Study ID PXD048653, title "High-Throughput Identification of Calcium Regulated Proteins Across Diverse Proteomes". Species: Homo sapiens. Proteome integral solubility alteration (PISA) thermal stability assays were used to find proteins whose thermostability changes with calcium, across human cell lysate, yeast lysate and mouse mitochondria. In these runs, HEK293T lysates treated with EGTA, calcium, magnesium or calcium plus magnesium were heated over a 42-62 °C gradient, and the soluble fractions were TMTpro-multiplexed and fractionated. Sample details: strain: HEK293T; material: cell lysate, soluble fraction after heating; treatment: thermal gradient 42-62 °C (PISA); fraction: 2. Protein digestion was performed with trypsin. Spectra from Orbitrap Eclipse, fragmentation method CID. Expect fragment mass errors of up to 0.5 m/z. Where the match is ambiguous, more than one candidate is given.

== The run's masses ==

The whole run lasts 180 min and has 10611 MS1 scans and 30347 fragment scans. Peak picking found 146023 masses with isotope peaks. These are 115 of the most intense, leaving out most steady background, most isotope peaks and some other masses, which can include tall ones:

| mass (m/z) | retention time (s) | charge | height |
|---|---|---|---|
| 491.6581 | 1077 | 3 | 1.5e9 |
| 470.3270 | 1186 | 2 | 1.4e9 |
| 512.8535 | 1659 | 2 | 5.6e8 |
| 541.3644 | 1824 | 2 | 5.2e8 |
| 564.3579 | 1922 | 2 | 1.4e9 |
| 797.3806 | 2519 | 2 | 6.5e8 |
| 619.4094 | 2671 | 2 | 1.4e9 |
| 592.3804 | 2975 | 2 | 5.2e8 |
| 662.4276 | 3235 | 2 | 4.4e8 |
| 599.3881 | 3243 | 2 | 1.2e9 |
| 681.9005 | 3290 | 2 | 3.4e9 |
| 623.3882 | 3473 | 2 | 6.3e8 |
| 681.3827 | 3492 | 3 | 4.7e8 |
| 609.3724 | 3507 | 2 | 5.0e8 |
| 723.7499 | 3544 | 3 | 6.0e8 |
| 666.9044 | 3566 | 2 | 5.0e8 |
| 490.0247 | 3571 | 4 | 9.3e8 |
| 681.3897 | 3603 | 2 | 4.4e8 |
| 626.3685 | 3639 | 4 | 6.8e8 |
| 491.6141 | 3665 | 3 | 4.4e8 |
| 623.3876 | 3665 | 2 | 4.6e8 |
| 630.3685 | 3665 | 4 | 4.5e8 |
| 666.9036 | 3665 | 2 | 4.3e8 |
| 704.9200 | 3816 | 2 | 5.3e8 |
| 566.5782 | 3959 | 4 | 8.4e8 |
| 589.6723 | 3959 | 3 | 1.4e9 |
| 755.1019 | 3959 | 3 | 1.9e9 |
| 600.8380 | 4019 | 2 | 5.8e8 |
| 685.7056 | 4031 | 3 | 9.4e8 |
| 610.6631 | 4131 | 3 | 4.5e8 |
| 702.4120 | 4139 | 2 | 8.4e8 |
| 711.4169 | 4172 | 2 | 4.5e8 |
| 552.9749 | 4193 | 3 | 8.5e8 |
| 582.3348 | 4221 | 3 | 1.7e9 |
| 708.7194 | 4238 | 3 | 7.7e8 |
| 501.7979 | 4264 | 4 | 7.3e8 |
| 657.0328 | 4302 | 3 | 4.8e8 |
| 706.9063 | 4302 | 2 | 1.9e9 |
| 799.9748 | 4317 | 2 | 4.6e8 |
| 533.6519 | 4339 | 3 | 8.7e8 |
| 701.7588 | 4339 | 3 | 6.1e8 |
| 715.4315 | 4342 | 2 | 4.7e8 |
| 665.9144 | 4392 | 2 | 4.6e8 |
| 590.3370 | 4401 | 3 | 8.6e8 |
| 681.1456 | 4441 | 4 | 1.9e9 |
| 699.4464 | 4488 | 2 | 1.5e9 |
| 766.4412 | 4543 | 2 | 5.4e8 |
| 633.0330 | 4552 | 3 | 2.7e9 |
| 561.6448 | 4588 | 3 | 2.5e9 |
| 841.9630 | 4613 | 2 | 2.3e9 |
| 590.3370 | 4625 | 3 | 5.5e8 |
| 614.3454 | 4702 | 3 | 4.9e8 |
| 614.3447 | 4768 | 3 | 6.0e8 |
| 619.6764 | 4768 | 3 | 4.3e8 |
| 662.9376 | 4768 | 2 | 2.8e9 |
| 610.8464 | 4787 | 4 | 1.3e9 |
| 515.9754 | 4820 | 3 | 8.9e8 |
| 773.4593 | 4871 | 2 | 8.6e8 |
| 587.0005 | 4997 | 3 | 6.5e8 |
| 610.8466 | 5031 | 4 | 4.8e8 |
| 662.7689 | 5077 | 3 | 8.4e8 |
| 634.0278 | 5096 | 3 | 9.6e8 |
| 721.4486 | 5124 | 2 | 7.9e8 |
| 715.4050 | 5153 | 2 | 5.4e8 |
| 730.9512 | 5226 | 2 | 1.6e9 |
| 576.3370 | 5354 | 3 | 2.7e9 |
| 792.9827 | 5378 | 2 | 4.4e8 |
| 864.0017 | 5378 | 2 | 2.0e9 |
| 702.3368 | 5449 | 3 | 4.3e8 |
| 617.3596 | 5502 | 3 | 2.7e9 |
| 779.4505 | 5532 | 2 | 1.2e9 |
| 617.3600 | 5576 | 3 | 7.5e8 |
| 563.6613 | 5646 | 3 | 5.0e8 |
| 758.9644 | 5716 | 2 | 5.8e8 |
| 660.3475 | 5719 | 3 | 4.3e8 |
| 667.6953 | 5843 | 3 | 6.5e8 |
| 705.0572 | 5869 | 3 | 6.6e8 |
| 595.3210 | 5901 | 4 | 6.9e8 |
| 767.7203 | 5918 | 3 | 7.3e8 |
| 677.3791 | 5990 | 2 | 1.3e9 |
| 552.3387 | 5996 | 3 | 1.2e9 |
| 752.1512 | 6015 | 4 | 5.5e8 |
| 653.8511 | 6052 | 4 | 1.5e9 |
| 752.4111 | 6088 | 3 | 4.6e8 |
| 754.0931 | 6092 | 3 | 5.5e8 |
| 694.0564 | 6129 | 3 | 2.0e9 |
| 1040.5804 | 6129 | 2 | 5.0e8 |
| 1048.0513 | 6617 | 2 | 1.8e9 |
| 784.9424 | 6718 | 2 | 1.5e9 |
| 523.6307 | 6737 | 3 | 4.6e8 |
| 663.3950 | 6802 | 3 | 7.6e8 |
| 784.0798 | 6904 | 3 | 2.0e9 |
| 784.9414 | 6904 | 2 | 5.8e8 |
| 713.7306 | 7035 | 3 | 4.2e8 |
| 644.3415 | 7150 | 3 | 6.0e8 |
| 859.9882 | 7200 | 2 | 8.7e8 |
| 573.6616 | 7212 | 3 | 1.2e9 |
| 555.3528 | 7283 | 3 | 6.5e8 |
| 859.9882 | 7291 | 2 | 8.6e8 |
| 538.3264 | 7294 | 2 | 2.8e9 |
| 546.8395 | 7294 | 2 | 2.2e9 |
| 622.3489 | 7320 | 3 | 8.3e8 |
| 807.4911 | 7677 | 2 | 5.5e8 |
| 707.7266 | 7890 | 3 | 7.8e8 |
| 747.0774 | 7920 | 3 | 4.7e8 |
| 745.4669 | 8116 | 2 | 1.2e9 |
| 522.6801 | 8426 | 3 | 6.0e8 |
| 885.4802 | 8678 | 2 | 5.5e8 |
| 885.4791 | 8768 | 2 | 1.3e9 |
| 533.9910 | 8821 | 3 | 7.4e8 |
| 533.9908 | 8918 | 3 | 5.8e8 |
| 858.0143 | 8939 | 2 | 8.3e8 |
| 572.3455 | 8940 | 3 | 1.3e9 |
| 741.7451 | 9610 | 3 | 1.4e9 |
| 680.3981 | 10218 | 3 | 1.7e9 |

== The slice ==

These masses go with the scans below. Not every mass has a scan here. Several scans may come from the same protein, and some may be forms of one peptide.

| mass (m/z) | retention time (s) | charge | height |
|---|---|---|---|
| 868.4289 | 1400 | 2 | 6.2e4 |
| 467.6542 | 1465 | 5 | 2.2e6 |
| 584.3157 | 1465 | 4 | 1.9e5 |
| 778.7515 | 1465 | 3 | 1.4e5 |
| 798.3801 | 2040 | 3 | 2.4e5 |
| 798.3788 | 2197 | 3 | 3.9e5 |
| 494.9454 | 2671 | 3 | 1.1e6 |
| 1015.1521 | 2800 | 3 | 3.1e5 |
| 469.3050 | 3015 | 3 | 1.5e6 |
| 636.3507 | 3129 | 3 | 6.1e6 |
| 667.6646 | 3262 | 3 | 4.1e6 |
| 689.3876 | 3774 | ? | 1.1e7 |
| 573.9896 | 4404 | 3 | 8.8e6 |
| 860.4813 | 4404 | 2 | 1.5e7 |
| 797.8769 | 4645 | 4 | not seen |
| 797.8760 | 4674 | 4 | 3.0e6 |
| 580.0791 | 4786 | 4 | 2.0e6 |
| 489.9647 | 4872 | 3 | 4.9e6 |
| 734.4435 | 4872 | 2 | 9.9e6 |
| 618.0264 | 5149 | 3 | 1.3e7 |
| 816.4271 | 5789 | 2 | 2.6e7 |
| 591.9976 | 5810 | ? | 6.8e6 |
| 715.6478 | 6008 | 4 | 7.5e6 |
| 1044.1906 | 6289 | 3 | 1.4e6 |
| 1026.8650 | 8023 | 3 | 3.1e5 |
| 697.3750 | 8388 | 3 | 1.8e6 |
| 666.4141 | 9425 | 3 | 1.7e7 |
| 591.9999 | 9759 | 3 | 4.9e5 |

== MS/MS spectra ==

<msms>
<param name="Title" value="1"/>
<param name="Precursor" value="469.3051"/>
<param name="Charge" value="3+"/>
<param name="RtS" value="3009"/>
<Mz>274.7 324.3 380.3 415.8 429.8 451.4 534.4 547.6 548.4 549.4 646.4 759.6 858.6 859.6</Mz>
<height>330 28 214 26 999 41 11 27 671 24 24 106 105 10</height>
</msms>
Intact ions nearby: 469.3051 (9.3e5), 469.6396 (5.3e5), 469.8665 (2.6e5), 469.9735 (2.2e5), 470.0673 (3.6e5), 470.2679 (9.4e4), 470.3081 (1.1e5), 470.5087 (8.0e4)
Sequences that fit:
1. (tmtpro)-GQVGLVPK(tmtpro) - 55%
2. (tmtpro)-QNVLVPK(tmtpro) - 45%
More than one sequence is compatible with the scan.
Annotation for the leading candidate:
429.8 b6^2+
548.4 y2
274.7 y2^2+
380.3 b5^2+
759.6 b5
858.6 b6
451.4 y1
549.4 y2 13C
646.4 b4
859.6 b6 13C

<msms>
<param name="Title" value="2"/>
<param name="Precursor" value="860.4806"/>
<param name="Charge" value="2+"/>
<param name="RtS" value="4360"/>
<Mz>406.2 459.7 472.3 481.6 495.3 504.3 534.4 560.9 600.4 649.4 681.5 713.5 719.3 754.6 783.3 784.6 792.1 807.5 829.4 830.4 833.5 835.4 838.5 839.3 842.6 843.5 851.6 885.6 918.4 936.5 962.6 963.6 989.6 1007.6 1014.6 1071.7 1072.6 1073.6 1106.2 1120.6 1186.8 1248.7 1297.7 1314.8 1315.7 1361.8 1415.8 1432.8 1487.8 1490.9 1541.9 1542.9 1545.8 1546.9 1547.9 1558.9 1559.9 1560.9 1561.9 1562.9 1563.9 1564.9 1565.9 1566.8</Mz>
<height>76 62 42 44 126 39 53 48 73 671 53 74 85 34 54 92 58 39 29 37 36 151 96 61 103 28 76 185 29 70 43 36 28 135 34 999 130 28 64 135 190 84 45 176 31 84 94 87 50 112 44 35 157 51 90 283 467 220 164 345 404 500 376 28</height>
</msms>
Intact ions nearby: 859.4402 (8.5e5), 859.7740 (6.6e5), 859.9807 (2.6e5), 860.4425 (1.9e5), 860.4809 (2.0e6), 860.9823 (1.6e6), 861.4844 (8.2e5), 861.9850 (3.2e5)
Sequences that fit:
1. (tmtpro)-TQDGETALQLAIR - 99%
Annotation:
1071.7 y10
649.4 b3
1186.8 y11
885.6 y8
1314.8 y12
1545.8 b12
835.4 b5
1120.6 b8
1007.6 b7
1072.6 y10 13C
1415.8 b11-NH3
784.6 y7
1432.8 b11
1248.7 b9
1361.8 b10
851.6 parent-H2O^2+
406.2 b1
713.5 y6
600.4 y5
936.5 b6
534.4 b2
1546.9 b12 13C
1297.7 y12-NH3
472.3 y4
807.5 a5
1014.6 y9
1315.7 y12 13C
918.4 b6-H2O
989.6 b7-H2O

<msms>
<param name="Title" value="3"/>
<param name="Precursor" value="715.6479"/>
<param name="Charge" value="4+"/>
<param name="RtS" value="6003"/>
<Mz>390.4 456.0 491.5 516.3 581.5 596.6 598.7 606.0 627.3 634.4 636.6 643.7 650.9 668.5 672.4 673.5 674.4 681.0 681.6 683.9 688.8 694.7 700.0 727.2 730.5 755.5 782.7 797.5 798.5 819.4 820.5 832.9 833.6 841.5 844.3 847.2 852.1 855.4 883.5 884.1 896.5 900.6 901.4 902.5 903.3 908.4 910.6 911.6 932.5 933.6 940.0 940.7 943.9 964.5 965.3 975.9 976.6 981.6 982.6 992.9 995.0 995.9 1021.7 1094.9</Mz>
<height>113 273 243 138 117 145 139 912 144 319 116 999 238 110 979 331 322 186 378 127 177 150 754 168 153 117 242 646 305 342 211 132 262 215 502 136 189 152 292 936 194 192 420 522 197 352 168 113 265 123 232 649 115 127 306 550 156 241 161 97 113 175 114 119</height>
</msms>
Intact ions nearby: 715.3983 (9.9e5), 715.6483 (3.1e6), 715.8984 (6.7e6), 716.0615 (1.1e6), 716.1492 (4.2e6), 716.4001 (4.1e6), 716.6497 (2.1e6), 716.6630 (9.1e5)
Sequences that fit:
1. (tmtpro)-YISELAITTRPHQIIM(ox)PSAIER - 99%
Annotation:
643.7 b14^3+
672.4 y6
606.0 b13^3+
797.5 b4
975.9 y17^2+
844.3 b12^2+
908.4 b13^2+
819.4 y7
673.5 y6 13C
798.5 b4 13C
883.5 y15^2+
932.5 y8
782.7 y13^2+
981.6 b6
940.0 y16^2+
820.5 y7 13C
727.2 b10^2+
910.6 b5
982.6 b6 13C
627.3 y16^3+
832.9 y14^2+
933.6 y8 13C
1094.9 b16^2+ or b7
581.5 b2
911.6 b5 13C
668.5 b3

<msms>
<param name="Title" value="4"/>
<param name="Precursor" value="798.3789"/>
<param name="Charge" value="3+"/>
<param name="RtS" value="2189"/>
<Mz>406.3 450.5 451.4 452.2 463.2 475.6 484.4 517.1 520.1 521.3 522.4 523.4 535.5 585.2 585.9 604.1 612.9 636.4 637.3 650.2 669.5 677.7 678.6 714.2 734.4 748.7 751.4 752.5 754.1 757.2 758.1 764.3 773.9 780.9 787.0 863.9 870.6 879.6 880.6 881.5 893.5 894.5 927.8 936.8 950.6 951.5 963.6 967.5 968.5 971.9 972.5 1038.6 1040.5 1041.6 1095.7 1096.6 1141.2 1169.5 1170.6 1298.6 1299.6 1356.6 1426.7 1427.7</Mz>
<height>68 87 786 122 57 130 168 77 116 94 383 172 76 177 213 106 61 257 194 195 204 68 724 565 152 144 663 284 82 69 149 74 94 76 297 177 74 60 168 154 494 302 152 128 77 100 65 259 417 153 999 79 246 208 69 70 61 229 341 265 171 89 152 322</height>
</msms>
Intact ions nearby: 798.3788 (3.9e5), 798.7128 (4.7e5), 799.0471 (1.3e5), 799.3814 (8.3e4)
Sequences that fit:
1. (tmtpro)-TEDGGEFEEGASEN(deam)NAK(tmtpro) - 50%
2. (tmtpro)-TEDGGEFEEGASENN(deam)AK(tmtpro) - 45%
Positional isomers that this scan does not fully resolve.
Annotation for the leading candidate:
451.4 y1
678.6 b10^2+
751.4 y4
714.2 b11^2+
893.5 b6
522.4 y2
894.5 b6 13C
752.5 y4 13C
1298.6 b9
967.5 y6
636.4 y3
1040.5 b7
1169.5 b8
669.5 b10-H2O^2+
585.2 b8^2+
523.4 y2 13C
1299.6 b9 13C
880.6 y5
484.4 y6^2+
971.9 b16^2+
734.4 y4-NH3
1426.7 b11
936.8 b15^2+
452.2 y1 13C
520.1 y7^2+
1038.6 y7
950.6 y6-NH3
535.5 b2
764.3 b5
870.6 b14-H2O^2+
1095.7 y8
406.3 b1
612.9 y9^2+
879.6 b14^2+

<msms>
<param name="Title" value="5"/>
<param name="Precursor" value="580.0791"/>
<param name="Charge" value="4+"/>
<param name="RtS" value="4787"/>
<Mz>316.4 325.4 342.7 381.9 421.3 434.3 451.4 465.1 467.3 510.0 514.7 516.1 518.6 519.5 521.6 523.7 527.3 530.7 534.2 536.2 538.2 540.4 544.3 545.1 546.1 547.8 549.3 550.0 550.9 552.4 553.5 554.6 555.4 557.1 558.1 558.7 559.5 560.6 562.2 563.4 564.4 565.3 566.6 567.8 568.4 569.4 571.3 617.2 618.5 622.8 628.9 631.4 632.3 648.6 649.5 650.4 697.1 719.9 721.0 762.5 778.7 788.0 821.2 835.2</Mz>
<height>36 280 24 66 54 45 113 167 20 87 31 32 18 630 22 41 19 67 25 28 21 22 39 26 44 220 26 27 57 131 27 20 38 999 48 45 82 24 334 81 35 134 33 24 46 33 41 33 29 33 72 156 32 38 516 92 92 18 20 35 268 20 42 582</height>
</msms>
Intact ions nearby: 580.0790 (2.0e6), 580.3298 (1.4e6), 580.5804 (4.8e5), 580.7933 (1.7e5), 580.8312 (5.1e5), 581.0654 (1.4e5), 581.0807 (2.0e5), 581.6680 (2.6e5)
Sequences that fit:
1. (tmtpro)-ELHVQNVHMYLPTK(tmtpro) - 99%
Annotation:
557.1 b11^3+
519.5 a2 or b10^3+
835.2 b11^2+
649.5 y3
325.4 y3^2+
778.7 b10^2+
465.1 b9^3+
631.4 b8^2+ or y3-H2O
552.4 y2
451.4 y1
697.1 b9^2+
650.4 y3 13C
762.5 y4
553.5 y2 13C

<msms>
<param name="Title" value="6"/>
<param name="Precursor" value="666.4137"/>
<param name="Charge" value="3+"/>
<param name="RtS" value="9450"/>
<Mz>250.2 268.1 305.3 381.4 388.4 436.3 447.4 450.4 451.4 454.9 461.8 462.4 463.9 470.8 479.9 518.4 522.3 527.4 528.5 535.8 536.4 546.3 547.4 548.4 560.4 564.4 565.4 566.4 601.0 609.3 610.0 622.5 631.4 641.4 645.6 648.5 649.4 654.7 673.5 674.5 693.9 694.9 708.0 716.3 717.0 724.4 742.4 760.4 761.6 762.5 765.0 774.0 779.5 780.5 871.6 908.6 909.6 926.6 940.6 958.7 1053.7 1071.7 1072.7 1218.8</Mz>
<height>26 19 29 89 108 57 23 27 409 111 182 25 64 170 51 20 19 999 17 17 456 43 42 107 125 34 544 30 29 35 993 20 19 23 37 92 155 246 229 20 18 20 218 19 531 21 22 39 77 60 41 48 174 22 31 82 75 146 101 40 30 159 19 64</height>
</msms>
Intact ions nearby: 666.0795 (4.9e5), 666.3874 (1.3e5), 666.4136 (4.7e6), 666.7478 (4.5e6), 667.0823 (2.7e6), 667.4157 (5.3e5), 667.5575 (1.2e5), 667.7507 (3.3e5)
Sequences that fit:
1. (tmtpro)-AAILPTSIFLTNK(tmtpro) - 99%
Annotation:
527.4 b8-H2O^2+
610.0 b9^2+
565.4 y2
717.0 b11^2+
536.4 b8^2+
451.4 y1
673.5 b4
708.0 b11-H2O^2+
779.5 y4
470.8 b7-H2O^2+
1071.7 b8
649.4 y3-NH3
926.6 y5
560.4 b3
548.4 y2-NH3
940.6 b7-H2O
648.5 y3-H2O
908.6 y5-H2O
761.6 y4-H2O
1218.8 b9
463.9 y5^2+
436.3 b6^2+
479.9 b7^2+
774.0 b12^2+
765.0 b12-H2O^2+
958.7 b7
871.6 b6
1053.7 b8-H2O
566.4 y2 13C
601.0 b9-H2O^2+
447.4 b2
780.5 y4 13C
674.5 b4 13C
1072.7 b8 13C

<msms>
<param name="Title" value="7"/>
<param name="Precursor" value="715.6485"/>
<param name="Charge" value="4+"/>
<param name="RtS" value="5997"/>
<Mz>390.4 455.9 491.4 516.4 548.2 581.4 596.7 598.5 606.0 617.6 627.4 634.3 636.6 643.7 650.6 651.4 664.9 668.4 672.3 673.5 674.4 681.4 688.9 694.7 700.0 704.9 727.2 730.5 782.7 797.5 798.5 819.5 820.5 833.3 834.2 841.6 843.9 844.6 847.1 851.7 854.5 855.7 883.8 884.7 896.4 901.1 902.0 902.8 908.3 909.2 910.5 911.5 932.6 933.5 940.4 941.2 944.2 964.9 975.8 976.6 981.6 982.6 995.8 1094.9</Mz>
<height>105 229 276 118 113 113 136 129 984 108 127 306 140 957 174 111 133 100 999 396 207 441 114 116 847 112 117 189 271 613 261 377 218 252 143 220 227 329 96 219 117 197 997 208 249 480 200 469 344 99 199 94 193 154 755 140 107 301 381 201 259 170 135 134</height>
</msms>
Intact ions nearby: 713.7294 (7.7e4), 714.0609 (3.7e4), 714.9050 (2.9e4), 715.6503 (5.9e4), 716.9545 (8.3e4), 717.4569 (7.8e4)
Same precursor as scan 3 and at about the same time. Recurring here: that scan's y6, y7, y8, y13^2+, y14^2+, y15^2+, y16^2+ and y17^2+.
Sequences that fit:
1. (tmtpro)-YISELAITTRPHQIIM(ox)PSAIER - 99%
Annotation:
672.3 y6
883.8 y15^2+
606.0 b13^3+
643.7 b14^3+
940.4 y16^2+
797.5 b4
681.4 b15^3+
673.5 y6 13C
975.8 y17^2+
819.5 y7
908.3 b13^2+
964.9 b14^2+
782.7 y13^2+
798.5 b4 13C
981.6 b6
833.3 y14^2+
820.5 y7 13C
910.5 b5
932.6 y8
982.6 b6 13C
1094.9 b16^2+ or b7
727.2 b10^2+
581.4 b2
668.4 b3
911.5 b5 13C

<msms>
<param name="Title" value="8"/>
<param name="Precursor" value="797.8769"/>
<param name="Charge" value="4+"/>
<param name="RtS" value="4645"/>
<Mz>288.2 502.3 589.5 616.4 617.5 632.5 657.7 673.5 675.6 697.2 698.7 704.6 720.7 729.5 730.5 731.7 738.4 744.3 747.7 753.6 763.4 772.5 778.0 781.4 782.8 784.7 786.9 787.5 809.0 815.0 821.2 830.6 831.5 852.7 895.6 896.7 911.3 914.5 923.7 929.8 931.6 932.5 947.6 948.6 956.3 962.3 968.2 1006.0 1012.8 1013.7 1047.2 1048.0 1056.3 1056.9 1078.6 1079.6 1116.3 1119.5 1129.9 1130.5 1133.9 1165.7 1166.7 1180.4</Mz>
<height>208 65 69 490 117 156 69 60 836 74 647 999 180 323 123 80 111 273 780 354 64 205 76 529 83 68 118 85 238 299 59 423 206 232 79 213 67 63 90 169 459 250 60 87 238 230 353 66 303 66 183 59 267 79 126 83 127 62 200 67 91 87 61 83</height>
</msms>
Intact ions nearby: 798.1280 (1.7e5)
Sequences that fit:
1. (tmtpro)-IC(cam)QGC(cam)PHRYEC(cam)EESFTTLNVDIR - 99%
Annotation:
704.6 b14^3+
675.6 b13^3+
616.4 y5
931.6 y8
830.6 y7
753.6 b15^3+
968.2 b21^3+
729.5 y6
1012.8 b13^2+
1056.3 b14^2+
932.5 y8 13C
896.7 b19^3+
288.2 y2
831.5 y7 13C
1129.9 b15^2+
1047.2 b14-H2O^2+
632.5 b12^3+
1078.6 y9
730.5 y6 13C
617.5 y5 13C
1133.9 y18^2+
1165.7 y10
1079.6 y9 13C
1180.4 b16^2+
895.6 a5
502.3 y4
763.4 b4
914.5 y8-NH3
1166.7 y10 13C

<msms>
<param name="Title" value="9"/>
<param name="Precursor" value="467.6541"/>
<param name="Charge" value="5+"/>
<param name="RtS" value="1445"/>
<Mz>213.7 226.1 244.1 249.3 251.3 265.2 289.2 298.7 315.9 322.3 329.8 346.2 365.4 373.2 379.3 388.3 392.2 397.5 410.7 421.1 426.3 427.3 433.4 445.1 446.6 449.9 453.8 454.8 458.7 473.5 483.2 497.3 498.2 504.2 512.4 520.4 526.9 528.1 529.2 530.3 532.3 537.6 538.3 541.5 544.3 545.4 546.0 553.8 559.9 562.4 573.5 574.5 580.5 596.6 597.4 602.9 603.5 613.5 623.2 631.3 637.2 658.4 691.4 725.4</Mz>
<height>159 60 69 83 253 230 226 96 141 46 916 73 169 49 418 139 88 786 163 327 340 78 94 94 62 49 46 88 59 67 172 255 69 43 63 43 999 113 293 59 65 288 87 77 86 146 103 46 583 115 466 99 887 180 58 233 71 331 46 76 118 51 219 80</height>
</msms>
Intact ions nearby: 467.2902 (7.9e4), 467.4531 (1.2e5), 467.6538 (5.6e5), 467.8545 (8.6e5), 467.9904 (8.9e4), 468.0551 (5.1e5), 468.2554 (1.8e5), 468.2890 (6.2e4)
Sequences that fit:
1. (tmtpro)-SHEVK(tmtpro)AEGYEVAHGGR - 99%
Annotation:
526.9 y12^3+
329.8 b3^2+
580.5 b10^3+
559.9 y13^3+
573.5 y11^2+
379.3 b4^2+
426.3 y4
613.5 b11^3+
537.6 y10^2+ or b9^3+
497.3 y5
265.2 b2^2+
289.2 y3
213.7 y4^2+
298.7 y6^2+
445.1 y8^2+
392.2 b1
249.3 y5^2+
725.4 y7
427.3 y4 13C
498.2 y5 13C
658.4 b3

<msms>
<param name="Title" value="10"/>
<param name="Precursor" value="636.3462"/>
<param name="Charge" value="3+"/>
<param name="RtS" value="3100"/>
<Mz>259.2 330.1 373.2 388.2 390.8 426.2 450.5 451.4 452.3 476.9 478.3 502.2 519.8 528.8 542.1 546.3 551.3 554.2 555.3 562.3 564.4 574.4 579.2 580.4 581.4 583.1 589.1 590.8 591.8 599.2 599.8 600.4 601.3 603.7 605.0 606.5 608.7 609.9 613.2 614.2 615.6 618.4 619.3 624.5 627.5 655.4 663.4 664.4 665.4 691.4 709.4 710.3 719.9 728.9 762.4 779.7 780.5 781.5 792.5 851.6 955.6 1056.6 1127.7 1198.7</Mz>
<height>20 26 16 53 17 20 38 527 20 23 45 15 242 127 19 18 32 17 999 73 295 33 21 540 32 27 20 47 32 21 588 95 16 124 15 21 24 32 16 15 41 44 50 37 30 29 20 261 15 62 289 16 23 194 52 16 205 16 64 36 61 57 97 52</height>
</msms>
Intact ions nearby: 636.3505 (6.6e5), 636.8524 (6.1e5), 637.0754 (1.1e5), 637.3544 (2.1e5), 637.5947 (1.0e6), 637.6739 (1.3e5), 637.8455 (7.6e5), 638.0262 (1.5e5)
Sequences that fit:
1. (tmtpro)-GSITEYTAAEEK(tmtpro) - 99%
Annotation:
555.3 b8-H2O^2+
599.8 b9^2+
580.4 y2
451.4 y1
564.4 b8^2+
709.4 y3
664.4 b10^2+ or y9-H2O^2+
519.8 b7-H2O^2+
780.5 y4
728.9 b11^2+
528.8 b7^2+
1127.7 b8
792.5 b5
691.4 y3-H2O
955.6 b6
1056.6 b7
762.4 y4-H2O
1198.7 b9
590.8 b9-H2O^2+
478.3 b6^2+
851.6 y5
581.4 y2 13C
655.4 b10-H2O^2+
476.9 y6^2+
719.9 b11-H2O^2+
452.3 y1 13C
663.4 b4
710.3 y3 13C
781.5 y4 13C

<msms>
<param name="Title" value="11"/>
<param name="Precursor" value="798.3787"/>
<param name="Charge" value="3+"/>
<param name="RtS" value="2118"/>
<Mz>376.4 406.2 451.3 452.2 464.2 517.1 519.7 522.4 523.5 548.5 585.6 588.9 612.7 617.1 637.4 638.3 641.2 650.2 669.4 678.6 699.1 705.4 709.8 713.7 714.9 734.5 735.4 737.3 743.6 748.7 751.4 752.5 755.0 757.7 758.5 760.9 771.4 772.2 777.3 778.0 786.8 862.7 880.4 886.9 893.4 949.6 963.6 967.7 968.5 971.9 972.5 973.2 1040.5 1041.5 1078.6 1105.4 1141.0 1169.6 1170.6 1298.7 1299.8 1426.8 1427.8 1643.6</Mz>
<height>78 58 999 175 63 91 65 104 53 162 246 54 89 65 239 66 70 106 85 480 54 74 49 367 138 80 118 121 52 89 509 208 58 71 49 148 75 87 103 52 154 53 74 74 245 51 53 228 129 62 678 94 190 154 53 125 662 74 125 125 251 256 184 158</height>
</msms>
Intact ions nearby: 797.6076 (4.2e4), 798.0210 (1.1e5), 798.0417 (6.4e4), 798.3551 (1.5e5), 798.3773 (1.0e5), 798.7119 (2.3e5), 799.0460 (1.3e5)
Sequences that fit:
1. (tmtpro)-TEDGGEFEEGASENN(deam)AK(tmtpro) - 90%
2. (tmtpro)-TEDGGEFEEGASEN(deam)NAK(tmtpro) - 5%
Positional isomers that this scan does not fully resolve.
Annotation for the leading candidate:
451.3 y1
751.4 y4
678.6 b10^2+
713.7 b11^2+
1426.8 b11
585.6 b8^2+
893.4 b6
637.4 y3
967.7 y6
752.5 y4 13C
1040.5 b7
1427.8 b11 13C
452.2 y1 13C
548.5 y8^2+
1041.5 b7 13C
968.5 y6 13C
1298.7 b9
650.2 b3 or b9^2+
522.4 y2
748.7 b12-H2O^2+
612.7 y9^2+
669.4 b10-H2O^2+
734.5 y4-NH3
376.4 y4^2+
880.4 y5
1169.6 b8
638.3 y3 13C
971.9 b16^2+
406.2 b1
1078.6 y8-NH3
949.6 y6-H2O

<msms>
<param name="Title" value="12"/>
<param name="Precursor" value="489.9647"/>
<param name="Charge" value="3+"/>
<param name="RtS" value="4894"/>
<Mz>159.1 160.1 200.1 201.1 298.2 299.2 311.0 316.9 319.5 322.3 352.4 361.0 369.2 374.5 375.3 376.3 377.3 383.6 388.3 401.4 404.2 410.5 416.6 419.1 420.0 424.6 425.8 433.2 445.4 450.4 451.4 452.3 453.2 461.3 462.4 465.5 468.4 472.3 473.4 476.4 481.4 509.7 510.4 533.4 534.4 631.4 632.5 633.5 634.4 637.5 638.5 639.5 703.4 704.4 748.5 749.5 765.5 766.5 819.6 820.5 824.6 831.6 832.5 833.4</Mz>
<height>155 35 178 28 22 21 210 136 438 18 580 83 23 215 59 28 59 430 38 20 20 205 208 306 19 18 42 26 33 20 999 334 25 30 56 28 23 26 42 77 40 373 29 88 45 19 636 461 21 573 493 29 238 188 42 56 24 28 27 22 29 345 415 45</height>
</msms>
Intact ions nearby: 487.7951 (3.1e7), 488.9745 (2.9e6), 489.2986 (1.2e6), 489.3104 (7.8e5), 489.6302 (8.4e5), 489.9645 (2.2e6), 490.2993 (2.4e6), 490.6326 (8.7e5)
Sequences that fit:
1. (tmtpro)-DLVAQWK(tmtpro) - 99%
Annotation:
451.4 y1
632.5 b3
352.4 b4^2+
637.5 y2
319.5 y2^2+
509.7 b6^2+
831.6 b5
452.3 y1 13C
419.1 y4^2+
703.4 b4
416.6 b5^2+
410.5 y4-NH3^2+
159.1 imm W
316.9 b3^2+
533.4 b2
748.5 y3-NH3
819.6 y4-NH3
765.5 y3
468.4 y5^2+

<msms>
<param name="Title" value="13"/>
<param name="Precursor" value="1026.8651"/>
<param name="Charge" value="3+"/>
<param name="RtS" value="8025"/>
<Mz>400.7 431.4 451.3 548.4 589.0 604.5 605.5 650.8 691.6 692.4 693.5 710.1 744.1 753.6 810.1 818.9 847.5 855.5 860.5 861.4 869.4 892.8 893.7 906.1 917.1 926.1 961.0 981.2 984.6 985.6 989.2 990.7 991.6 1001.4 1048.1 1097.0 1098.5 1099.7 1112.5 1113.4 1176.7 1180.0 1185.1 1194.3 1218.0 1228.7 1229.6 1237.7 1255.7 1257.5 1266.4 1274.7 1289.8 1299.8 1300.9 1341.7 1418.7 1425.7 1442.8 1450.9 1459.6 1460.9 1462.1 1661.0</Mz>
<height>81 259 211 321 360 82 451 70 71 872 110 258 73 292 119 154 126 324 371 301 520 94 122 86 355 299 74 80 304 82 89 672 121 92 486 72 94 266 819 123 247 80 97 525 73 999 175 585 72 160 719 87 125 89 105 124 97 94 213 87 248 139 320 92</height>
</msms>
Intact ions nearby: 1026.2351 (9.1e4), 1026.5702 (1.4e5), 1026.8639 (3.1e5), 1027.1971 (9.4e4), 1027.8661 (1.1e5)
Sequences that fit:
1. (tmtpro)-RSVVDSLDIESMTIEDEYSGPK(tmtpro) - 99%
Annotation:
1228.7 y8
692.4 y4
1112.5 b17^2+
1266.4 y20^2+ or b20^2+
990.7 b15^2+
1237.7 b19^2+
1194.3 b18^2+
869.4 b13^2+
1048.1 b16^2+
605.5 y3
860.5 b13-H2O^2+
589.0 b8^2+
917.1 b14-H2O^2+
855.5 y5
548.4 y2 or b2
984.6 y6
926.1 b14^2+
753.6 b11^2+
1099.7 y7
431.4 b5^2+
710.1 b10^2+
1176.7 b8
1442.8 y10
451.3 y1
1229.6 y8 13C
818.9 b12^2+
1289.8 b9
1341.7 y9
810.1 b12-H2O^2+
693.5 y4 13C
1300.9 y21-H2O^2+
1418.7 b10
1185.1 b18-H2O^2+
1661.0 y12
985.6 y6 13C

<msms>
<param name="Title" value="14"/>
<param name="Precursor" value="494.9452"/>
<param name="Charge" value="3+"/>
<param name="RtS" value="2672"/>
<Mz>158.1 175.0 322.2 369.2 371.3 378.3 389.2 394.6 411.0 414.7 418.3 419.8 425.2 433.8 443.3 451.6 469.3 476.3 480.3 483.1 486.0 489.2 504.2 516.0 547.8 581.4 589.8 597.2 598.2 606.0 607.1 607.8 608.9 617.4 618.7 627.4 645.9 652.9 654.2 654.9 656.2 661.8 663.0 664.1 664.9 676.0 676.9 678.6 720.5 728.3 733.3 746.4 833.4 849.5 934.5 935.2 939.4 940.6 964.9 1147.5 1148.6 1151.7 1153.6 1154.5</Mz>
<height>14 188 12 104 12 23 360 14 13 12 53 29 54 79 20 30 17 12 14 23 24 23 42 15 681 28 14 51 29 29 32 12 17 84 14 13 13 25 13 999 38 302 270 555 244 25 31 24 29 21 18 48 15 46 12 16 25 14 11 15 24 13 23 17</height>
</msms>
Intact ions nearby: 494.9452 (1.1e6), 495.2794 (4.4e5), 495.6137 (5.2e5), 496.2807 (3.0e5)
Sequences that fit:
1. (tmtpro)-IYREIDVDR - 99%
Annotation:
654.9 b8^2+
547.8 b6^2+
389.2 y3
175.0 y1
369.2 b3^2+
617.4 y5
433.8 b4^2+
418.3 b1
746.4 y6
849.5 b4-NH3
504.2 y4
451.6 y7^2+
720.5 b3-NH3
581.4 b2

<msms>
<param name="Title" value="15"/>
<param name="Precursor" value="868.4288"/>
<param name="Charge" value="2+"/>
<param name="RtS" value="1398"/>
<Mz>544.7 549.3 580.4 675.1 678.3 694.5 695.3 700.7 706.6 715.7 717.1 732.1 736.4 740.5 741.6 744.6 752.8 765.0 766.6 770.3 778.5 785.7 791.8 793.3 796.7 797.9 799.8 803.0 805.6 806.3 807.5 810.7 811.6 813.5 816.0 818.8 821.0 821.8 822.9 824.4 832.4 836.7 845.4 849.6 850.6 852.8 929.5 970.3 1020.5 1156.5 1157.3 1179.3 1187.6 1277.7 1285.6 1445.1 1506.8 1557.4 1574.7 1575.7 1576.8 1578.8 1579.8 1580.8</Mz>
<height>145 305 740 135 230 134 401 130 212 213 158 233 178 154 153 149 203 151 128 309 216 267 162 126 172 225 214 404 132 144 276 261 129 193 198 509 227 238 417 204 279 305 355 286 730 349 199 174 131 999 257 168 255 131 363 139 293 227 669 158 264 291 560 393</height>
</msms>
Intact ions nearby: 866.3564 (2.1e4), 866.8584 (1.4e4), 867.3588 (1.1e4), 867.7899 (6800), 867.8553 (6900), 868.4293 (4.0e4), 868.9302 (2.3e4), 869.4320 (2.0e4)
Sequences that fit:
1. (tmtpro)-EDEEYADEK(tmtpro) - 99%
Annotation:
1156.5 b7
580.4 y2
695.3 y3
1285.6 b8
549.3 b2
807.5 b4
1157.3 b7 13C
1187.6 y7
678.3 b3
929.5 y5
970.3 b5

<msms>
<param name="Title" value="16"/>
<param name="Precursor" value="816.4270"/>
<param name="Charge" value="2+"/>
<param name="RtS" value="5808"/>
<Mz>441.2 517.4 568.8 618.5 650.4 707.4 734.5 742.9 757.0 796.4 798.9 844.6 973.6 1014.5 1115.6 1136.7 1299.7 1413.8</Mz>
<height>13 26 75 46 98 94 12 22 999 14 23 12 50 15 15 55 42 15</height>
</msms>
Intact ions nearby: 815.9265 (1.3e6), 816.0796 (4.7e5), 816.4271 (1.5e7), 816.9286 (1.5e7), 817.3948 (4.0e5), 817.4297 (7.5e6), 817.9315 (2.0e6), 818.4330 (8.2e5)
Sequences that fit:
1. (tmtpro)-IVTPEEYYNVT - 90%
Annotation:
650.4 b8^2+
707.4 b9^2+
1136.7 b7
973.6 b6
618.5 b3
1299.7 b8
517.4 b2
1014.5 y8
1413.8 b9
1115.6 y9
844.6 b5

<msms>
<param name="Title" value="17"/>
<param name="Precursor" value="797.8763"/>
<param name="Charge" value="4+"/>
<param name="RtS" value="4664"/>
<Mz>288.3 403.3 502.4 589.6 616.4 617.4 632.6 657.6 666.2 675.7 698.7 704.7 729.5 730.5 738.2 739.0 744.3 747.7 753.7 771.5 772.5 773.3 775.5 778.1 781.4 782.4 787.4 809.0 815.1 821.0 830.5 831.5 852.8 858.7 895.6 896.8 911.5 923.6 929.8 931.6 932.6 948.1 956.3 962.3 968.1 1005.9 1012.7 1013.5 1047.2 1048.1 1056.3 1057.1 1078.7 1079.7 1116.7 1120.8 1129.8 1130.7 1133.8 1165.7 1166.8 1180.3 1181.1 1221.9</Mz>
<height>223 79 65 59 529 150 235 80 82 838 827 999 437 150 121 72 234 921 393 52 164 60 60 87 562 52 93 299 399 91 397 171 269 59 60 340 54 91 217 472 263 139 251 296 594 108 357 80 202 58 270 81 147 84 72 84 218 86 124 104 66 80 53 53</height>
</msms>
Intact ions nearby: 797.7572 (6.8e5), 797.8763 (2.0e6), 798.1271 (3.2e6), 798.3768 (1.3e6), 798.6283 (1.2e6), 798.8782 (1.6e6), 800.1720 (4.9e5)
The same precursor as scan 8 and at about the same time. The peaks in common include that scan's y4, y5, y6, y7, y8, y9, y10 and y18^2+.
Sequences that fit:
1. (tmtpro)-IC(cam)QGC(cam)PHRYEC(cam)EESFTTLNVDIR - 99%
Annotation:
704.7 b14^3+
675.7 b13^3+
968.1 b21^3+
616.4 y5
931.6 y8
729.5 y6
830.5 y7
753.7 b15^3+
1012.7 b13^2+
896.8 b19^3+
1056.3 b14^2+
932.6 y8 13C
632.6 b12^3+
288.3 y2
1129.8 b15^2+
1047.2 b14-H2O^2+
831.5 y7 13C
617.4 y5 13C
730.5 y6 13C
1078.7 y9
948.1 b12^2+
1133.8 y18^2+
1005.9 b22^3+
1165.7 y10
787.4 b16^3+
821.0 b17^3+
923.6 b5 or b20-H2O^3+
1120.8 b15-H2O^2+
1079.7 y9 13C
1180.3 b16^2+
657.6 b8^2+
403.3 y3
1166.8 y10 13C
502.4 y4
895.6 a5

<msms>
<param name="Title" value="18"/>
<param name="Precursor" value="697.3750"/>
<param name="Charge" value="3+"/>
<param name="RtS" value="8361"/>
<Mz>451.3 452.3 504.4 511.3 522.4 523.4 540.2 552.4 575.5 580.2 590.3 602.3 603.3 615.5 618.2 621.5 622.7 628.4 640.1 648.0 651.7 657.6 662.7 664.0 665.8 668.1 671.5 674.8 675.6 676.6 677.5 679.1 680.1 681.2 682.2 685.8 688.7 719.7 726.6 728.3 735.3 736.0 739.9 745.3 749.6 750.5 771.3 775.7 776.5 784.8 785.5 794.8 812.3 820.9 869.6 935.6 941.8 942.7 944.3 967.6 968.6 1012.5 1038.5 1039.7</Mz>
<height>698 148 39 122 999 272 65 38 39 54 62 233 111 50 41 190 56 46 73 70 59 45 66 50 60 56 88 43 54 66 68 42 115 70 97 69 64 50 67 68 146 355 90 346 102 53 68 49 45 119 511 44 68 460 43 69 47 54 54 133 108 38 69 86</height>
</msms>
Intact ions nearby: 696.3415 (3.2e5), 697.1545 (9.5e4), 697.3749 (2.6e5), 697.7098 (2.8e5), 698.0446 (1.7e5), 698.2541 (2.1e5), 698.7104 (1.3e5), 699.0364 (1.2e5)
Sequences that fit:
1. DLNC(cam)VPEIADTLGAVAK(tmtpro) - 99%
Annotation:
522.4 y2
451.3 y1
820.9 b16^2+
745.3 y12^2+
523.4 y2 13C
602.3 b5
621.5 y3
452.3 y1 13C
735.3 b14^2+
603.3 b5 13C
749.6 y5
682.2 b6-NH3
671.5 b12^2+
750.5 y5 13C
504.4 y2-H2O
1012.5 b9

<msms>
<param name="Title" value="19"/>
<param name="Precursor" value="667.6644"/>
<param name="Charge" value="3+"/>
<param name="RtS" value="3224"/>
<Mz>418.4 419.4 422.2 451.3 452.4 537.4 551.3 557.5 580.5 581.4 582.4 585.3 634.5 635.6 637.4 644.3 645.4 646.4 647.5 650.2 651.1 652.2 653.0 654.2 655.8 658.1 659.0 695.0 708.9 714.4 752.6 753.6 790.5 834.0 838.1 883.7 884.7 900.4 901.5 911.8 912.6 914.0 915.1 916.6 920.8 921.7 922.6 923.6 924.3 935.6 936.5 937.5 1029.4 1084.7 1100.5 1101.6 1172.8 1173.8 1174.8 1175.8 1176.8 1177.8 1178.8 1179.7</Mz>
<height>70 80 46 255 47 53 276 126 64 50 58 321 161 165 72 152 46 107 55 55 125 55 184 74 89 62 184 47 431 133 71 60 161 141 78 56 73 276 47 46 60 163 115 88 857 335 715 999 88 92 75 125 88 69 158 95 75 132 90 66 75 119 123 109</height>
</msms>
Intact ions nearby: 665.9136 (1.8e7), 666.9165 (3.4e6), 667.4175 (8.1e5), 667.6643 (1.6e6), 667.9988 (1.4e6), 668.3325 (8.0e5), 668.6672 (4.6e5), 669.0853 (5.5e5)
Sequences that fit:
1. (tmtpro)-RLPTEAEWEYSC(cam)R - 99%
Annotation:
708.9 b9^2+
585.3 y4
900.4 y6
635.6 b8-H2O^2+
914.0 b12^2+
790.5 b10^2+
1100.5 y8
644.3 b8^2+
834.0 b11^2+
714.4 y5 or y11^2+
557.5 b2-NH3
1029.4 y7
883.7 b5-H2O
422.2 y3

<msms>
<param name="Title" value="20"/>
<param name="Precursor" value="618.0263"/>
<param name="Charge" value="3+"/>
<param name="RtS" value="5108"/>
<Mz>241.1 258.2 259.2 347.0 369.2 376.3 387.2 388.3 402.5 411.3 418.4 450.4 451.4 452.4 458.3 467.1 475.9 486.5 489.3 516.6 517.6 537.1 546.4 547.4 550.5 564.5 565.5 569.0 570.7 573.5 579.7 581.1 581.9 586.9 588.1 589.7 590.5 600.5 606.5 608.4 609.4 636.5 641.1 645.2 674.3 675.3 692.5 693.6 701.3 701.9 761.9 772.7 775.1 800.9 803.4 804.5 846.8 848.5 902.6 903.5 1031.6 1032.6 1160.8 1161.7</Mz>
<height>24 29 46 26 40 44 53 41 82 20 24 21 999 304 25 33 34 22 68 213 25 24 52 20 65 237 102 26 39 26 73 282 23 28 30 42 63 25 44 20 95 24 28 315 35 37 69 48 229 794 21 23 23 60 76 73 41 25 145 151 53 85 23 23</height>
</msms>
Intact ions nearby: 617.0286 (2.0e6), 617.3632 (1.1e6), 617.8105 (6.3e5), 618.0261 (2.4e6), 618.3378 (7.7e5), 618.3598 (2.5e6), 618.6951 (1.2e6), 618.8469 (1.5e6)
Sequences that fit:
1. (tmtpro)-LQQEVEEQLK(tmtpro) - 99%
Annotation:
451.4 y1
645.2 b8^2+
452.4 y1 13C
581.1 b7^2+ or y7-H2O^2+
564.5 y2
701.3 b9^2+
516.6 b6^2+ or y6-H2O^2+
902.6 b5
565.5 y2 13C
1032.6 y6-NH3
402.5 b4^2+ or y4-H2O^2+
692.5 y3
1031.6 b6
475.9 y5^2+
418.4 b1
411.3 y4^2+

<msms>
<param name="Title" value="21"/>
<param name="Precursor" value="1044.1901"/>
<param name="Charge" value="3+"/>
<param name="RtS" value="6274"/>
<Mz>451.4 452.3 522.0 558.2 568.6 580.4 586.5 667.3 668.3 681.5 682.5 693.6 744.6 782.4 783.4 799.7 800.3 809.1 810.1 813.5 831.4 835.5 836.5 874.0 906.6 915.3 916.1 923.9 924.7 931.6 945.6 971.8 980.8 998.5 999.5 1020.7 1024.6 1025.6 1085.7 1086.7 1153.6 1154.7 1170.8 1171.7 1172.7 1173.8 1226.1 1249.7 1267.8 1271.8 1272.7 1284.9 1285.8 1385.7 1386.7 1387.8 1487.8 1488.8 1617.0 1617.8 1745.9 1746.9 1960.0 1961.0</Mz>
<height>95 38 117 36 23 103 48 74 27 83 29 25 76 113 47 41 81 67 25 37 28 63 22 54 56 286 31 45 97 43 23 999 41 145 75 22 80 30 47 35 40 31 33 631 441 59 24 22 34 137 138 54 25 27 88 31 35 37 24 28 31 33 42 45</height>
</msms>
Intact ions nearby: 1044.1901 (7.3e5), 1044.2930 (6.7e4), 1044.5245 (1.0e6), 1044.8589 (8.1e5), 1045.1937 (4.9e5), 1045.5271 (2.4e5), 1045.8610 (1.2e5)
Sequences that fit:
1. (tmtpro)-FQSPAYSSVDTEETIEPYTTEK(tmtpro) - 99%
Annotation:
971.8 b15-H2O^2+ or y14-NH3^2+
1171.7 y7
915.3 b14-H2O^2+
998.5 b6
1272.7 b9 13C
1271.8 b9
522.0 y6^2+
782.4 y4
580.4 y2 or b2
451.4 y1
1386.7 b10
681.5 y3
800.3 b12-H2O^2+ or b12-NH3^2+
1024.6 y6-H2O
744.6 b11^2+
999.5 b6 13C
667.3 b3
809.1 b12^2+
835.5 b5
1284.9 y8
586.5 y7^2+
783.4 y4 13C
1085.7 b7
1961.0 b15 13C
923.9 b14^2+
1960.0 b15
1153.6 y7-H2O
1488.8 b11 13C
813.5 y11-H2O^2+
1487.8 b11
1086.7 b7 13C
1746.9 b13 13C
1387.8 b10 13C
1745.9 b13
682.5 y3 13C
1617.8 b12 13C
1385.7 y9
668.3 b3 13C
1285.8 y8 13C
1617.0 b12
945.6 y5
836.5 b5 13C

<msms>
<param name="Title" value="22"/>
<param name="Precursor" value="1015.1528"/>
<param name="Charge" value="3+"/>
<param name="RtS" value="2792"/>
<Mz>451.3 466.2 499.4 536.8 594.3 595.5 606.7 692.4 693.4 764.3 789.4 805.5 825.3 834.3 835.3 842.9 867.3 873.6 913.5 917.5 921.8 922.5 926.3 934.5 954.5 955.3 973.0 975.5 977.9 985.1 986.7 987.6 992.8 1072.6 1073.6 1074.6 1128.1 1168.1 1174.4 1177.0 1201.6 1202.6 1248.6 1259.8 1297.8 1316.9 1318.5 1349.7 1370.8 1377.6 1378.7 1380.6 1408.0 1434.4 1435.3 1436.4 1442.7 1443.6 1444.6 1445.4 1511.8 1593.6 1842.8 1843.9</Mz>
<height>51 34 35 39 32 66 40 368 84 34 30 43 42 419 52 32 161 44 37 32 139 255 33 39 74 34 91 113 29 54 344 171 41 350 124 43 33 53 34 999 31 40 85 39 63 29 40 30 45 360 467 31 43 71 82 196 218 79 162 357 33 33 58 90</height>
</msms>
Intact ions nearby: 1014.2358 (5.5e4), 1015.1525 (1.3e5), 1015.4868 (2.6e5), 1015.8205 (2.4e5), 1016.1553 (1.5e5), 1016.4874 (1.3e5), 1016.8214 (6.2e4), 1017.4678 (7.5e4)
Sequences that fit:
1. (ac)-AMAEGERTEC(cam)AEPPRDEPPADGALK(tmtpro) - 90%
Annotation:
1177.0 b21^2+
834.3 y13^2+
692.4 y4
1377.6 b12
1072.6 y8
986.7 b17^2+
867.3 y21^3+
921.8 b16^2+
1073.6 y8 13C
975.5 y7
1248.6 b11
693.4 y4 13C
1842.8 b16
451.3 y1
536.8 y8^2+
1201.6 y9
789.4 y5-H2O

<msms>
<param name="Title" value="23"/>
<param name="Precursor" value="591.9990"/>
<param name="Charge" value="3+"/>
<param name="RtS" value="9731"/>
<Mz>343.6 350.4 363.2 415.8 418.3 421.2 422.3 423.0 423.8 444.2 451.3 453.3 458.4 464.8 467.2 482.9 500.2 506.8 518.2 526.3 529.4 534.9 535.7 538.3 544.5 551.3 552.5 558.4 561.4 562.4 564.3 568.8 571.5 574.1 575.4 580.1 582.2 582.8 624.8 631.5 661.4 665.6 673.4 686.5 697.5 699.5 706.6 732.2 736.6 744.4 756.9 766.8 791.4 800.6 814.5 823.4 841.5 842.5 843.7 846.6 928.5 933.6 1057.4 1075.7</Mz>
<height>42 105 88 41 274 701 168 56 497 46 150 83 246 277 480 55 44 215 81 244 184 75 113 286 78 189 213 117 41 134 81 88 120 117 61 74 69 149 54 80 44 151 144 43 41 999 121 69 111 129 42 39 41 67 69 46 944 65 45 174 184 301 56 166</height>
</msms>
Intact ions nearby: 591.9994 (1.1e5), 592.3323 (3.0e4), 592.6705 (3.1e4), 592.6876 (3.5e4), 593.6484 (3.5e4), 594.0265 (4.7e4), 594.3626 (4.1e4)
Sequences that fit:
1. (tmtpro)-IPAIFSPAFYTSR - 99%
Annotation:
699.5 b4
841.5 y7
421.2 y7^2+
423.8 b5^2+
467.2 b6^2+
933.6 b6
538.3 y9^2+
464.8 y8^2+
418.3 b1
458.4 b6-H2O^2+
526.3 y4
506.8 b7-H2O^2+
551.3 b8^2+
529.4 y9-H2O^2+
928.5 y8
846.6 b5
1075.7 y9
673.4 y5
744.4 y6
706.6 b10^2+
558.4 a3
363.2 y3
800.6 b12^2+
842.5 y7 13C
624.8 b9^2+
823.4 y7-H2O
756.9 b11^2+
697.5 b10-H2O^2+

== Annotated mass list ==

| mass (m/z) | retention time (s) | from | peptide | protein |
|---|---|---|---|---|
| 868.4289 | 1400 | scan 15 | (tmtpro)-EDEEYADEK(tmtpro) | HTATSF1 |
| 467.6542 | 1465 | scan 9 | (tmtpro)-SHEVK(tmtpro)AEGYEVAHGGR | PPP5C |
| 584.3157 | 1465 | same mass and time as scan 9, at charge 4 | (tmtpro)-SHEVK(tmtpro)AEGYEVAHGGR | PPP5C |
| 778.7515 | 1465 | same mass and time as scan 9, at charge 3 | (tmtpro)-SHEVK(tmtpro)AEGYEVAHGGR | PPP5C |
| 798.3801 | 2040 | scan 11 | (tmtpro)-TEDGGEFEEGASENN(deam)AK(tmtpro) (site uncertain) | HTATSF1 |
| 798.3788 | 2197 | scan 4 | (tmtpro)-TEDGGEFEEGASEN(deam)NAK(tmtpro) (site uncertain) | HTATSF1 |
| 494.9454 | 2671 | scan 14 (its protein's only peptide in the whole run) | (tmtpro)-IYREIDVDR | CAPN2 (rests on one peptide) |
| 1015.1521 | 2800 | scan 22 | (ac)-AMAEGERTEC(cam)AEPPRDEPPADGALK(tmtpro) | PPP5C |
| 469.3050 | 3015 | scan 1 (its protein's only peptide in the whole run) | (tmtpro)-GQVGLVPK(tmtpro) (uncertain) | NCK2, if the peptide is right (rests on one peptide) |
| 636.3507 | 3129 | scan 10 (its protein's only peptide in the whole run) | (tmtpro)-GSITEYTAAEEK(tmtpro) | BNIP2 (rests on one peptide) |
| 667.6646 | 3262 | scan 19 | (tmtpro)-RLPTEAEWEYSC(cam)R | SUMF1 |
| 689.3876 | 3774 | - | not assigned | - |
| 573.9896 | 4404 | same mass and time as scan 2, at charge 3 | (tmtpro)-TQDGETALQLAIR | ANKFY1 |
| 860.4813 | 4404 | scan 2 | (tmtpro)-TQDGETALQLAIR | ANKFY1 |
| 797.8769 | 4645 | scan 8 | (tmtpro)-IC(cam)QGC(cam)PHRYEC(cam)EESFTTLNVDIR | USP9X (or a close relative) |
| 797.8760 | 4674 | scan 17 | (tmtpro)-IC(cam)QGC(cam)PHRYEC(cam)EESFTTLNVDIR | USP9X (or a close relative) |
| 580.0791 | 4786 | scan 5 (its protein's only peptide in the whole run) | (tmtpro)-ELHVQNVHMYLPTK(tmtpro) | PHKA1 (rests on one peptide) |
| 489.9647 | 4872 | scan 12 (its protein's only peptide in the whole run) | (tmtpro)-DLVAQWK(tmtpro) | ELOA (rests on one peptide) |
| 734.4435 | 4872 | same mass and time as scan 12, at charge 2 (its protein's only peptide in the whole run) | (tmtpro)-DLVAQWK(tmtpro) | ELOA (rests on one peptide) |
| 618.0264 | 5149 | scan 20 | (tmtpro)-LQQEVEEQLK(tmtpro) | HAUS4 |
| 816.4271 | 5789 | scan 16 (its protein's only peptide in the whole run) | (tmtpro)-IVTPEEYYNVT | CREG1 (rests on one peptide) |
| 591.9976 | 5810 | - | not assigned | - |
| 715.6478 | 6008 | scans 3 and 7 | (tmtpro)-YISELAITTRPHQIIM(ox)PSAIER | USP9X |
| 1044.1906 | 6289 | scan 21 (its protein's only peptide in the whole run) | (tmtpro)-FQSPAYSSVDTEETIEPYTTEK(tmtpro) | PRMT9 (rests on one peptide) |
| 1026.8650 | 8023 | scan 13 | (tmtpro)-RSVVDSLDIESMTIEDEYSGPK(tmtpro) | PPP5C |
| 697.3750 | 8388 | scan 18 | DLNC(cam)VPEIADTLGAVAK(tmtpro) | PRMT5 |
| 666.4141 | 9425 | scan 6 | (tmtpro)-AAILPTSIFLTNK(tmtpro) | PRMT5 |
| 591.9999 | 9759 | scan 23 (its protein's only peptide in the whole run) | (tmtpro)-IPAIFSPAFYTSR | TRAF2 (rests on one peptide) |

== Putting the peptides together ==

- Scans 3, 7, 8 and 17: 2 peptides of Ubiquitin carboxyl-terminal hydrolase 9X (USP9X, Q93008). These scans cover residues 1723-1745 and 1968-1989 of its 2554 residues. 1 of the peptides could also come from a close relative.
- Scans 4, 11 and 15: 2 peptides of 17S U2 SnRNP complex component HTATSF1 (HTATSF1, O43719). These scans cover residues 434-450 and 646-654 of its 755 residues.
- Scans 6 and 18: 2 peptides of Protein arginine N-methyltransferase 5 (PRMT5, O14744). These scans cover residues 19-35 and 228-240 of its 637 residues.
- Scans 9, 13 and 22: 3 peptides of Serine/threonine-protein phosphatase 5 (PPP5C, P53041). These scans cover residues 2-26, 159-180 and 426-441 of its 499 residues.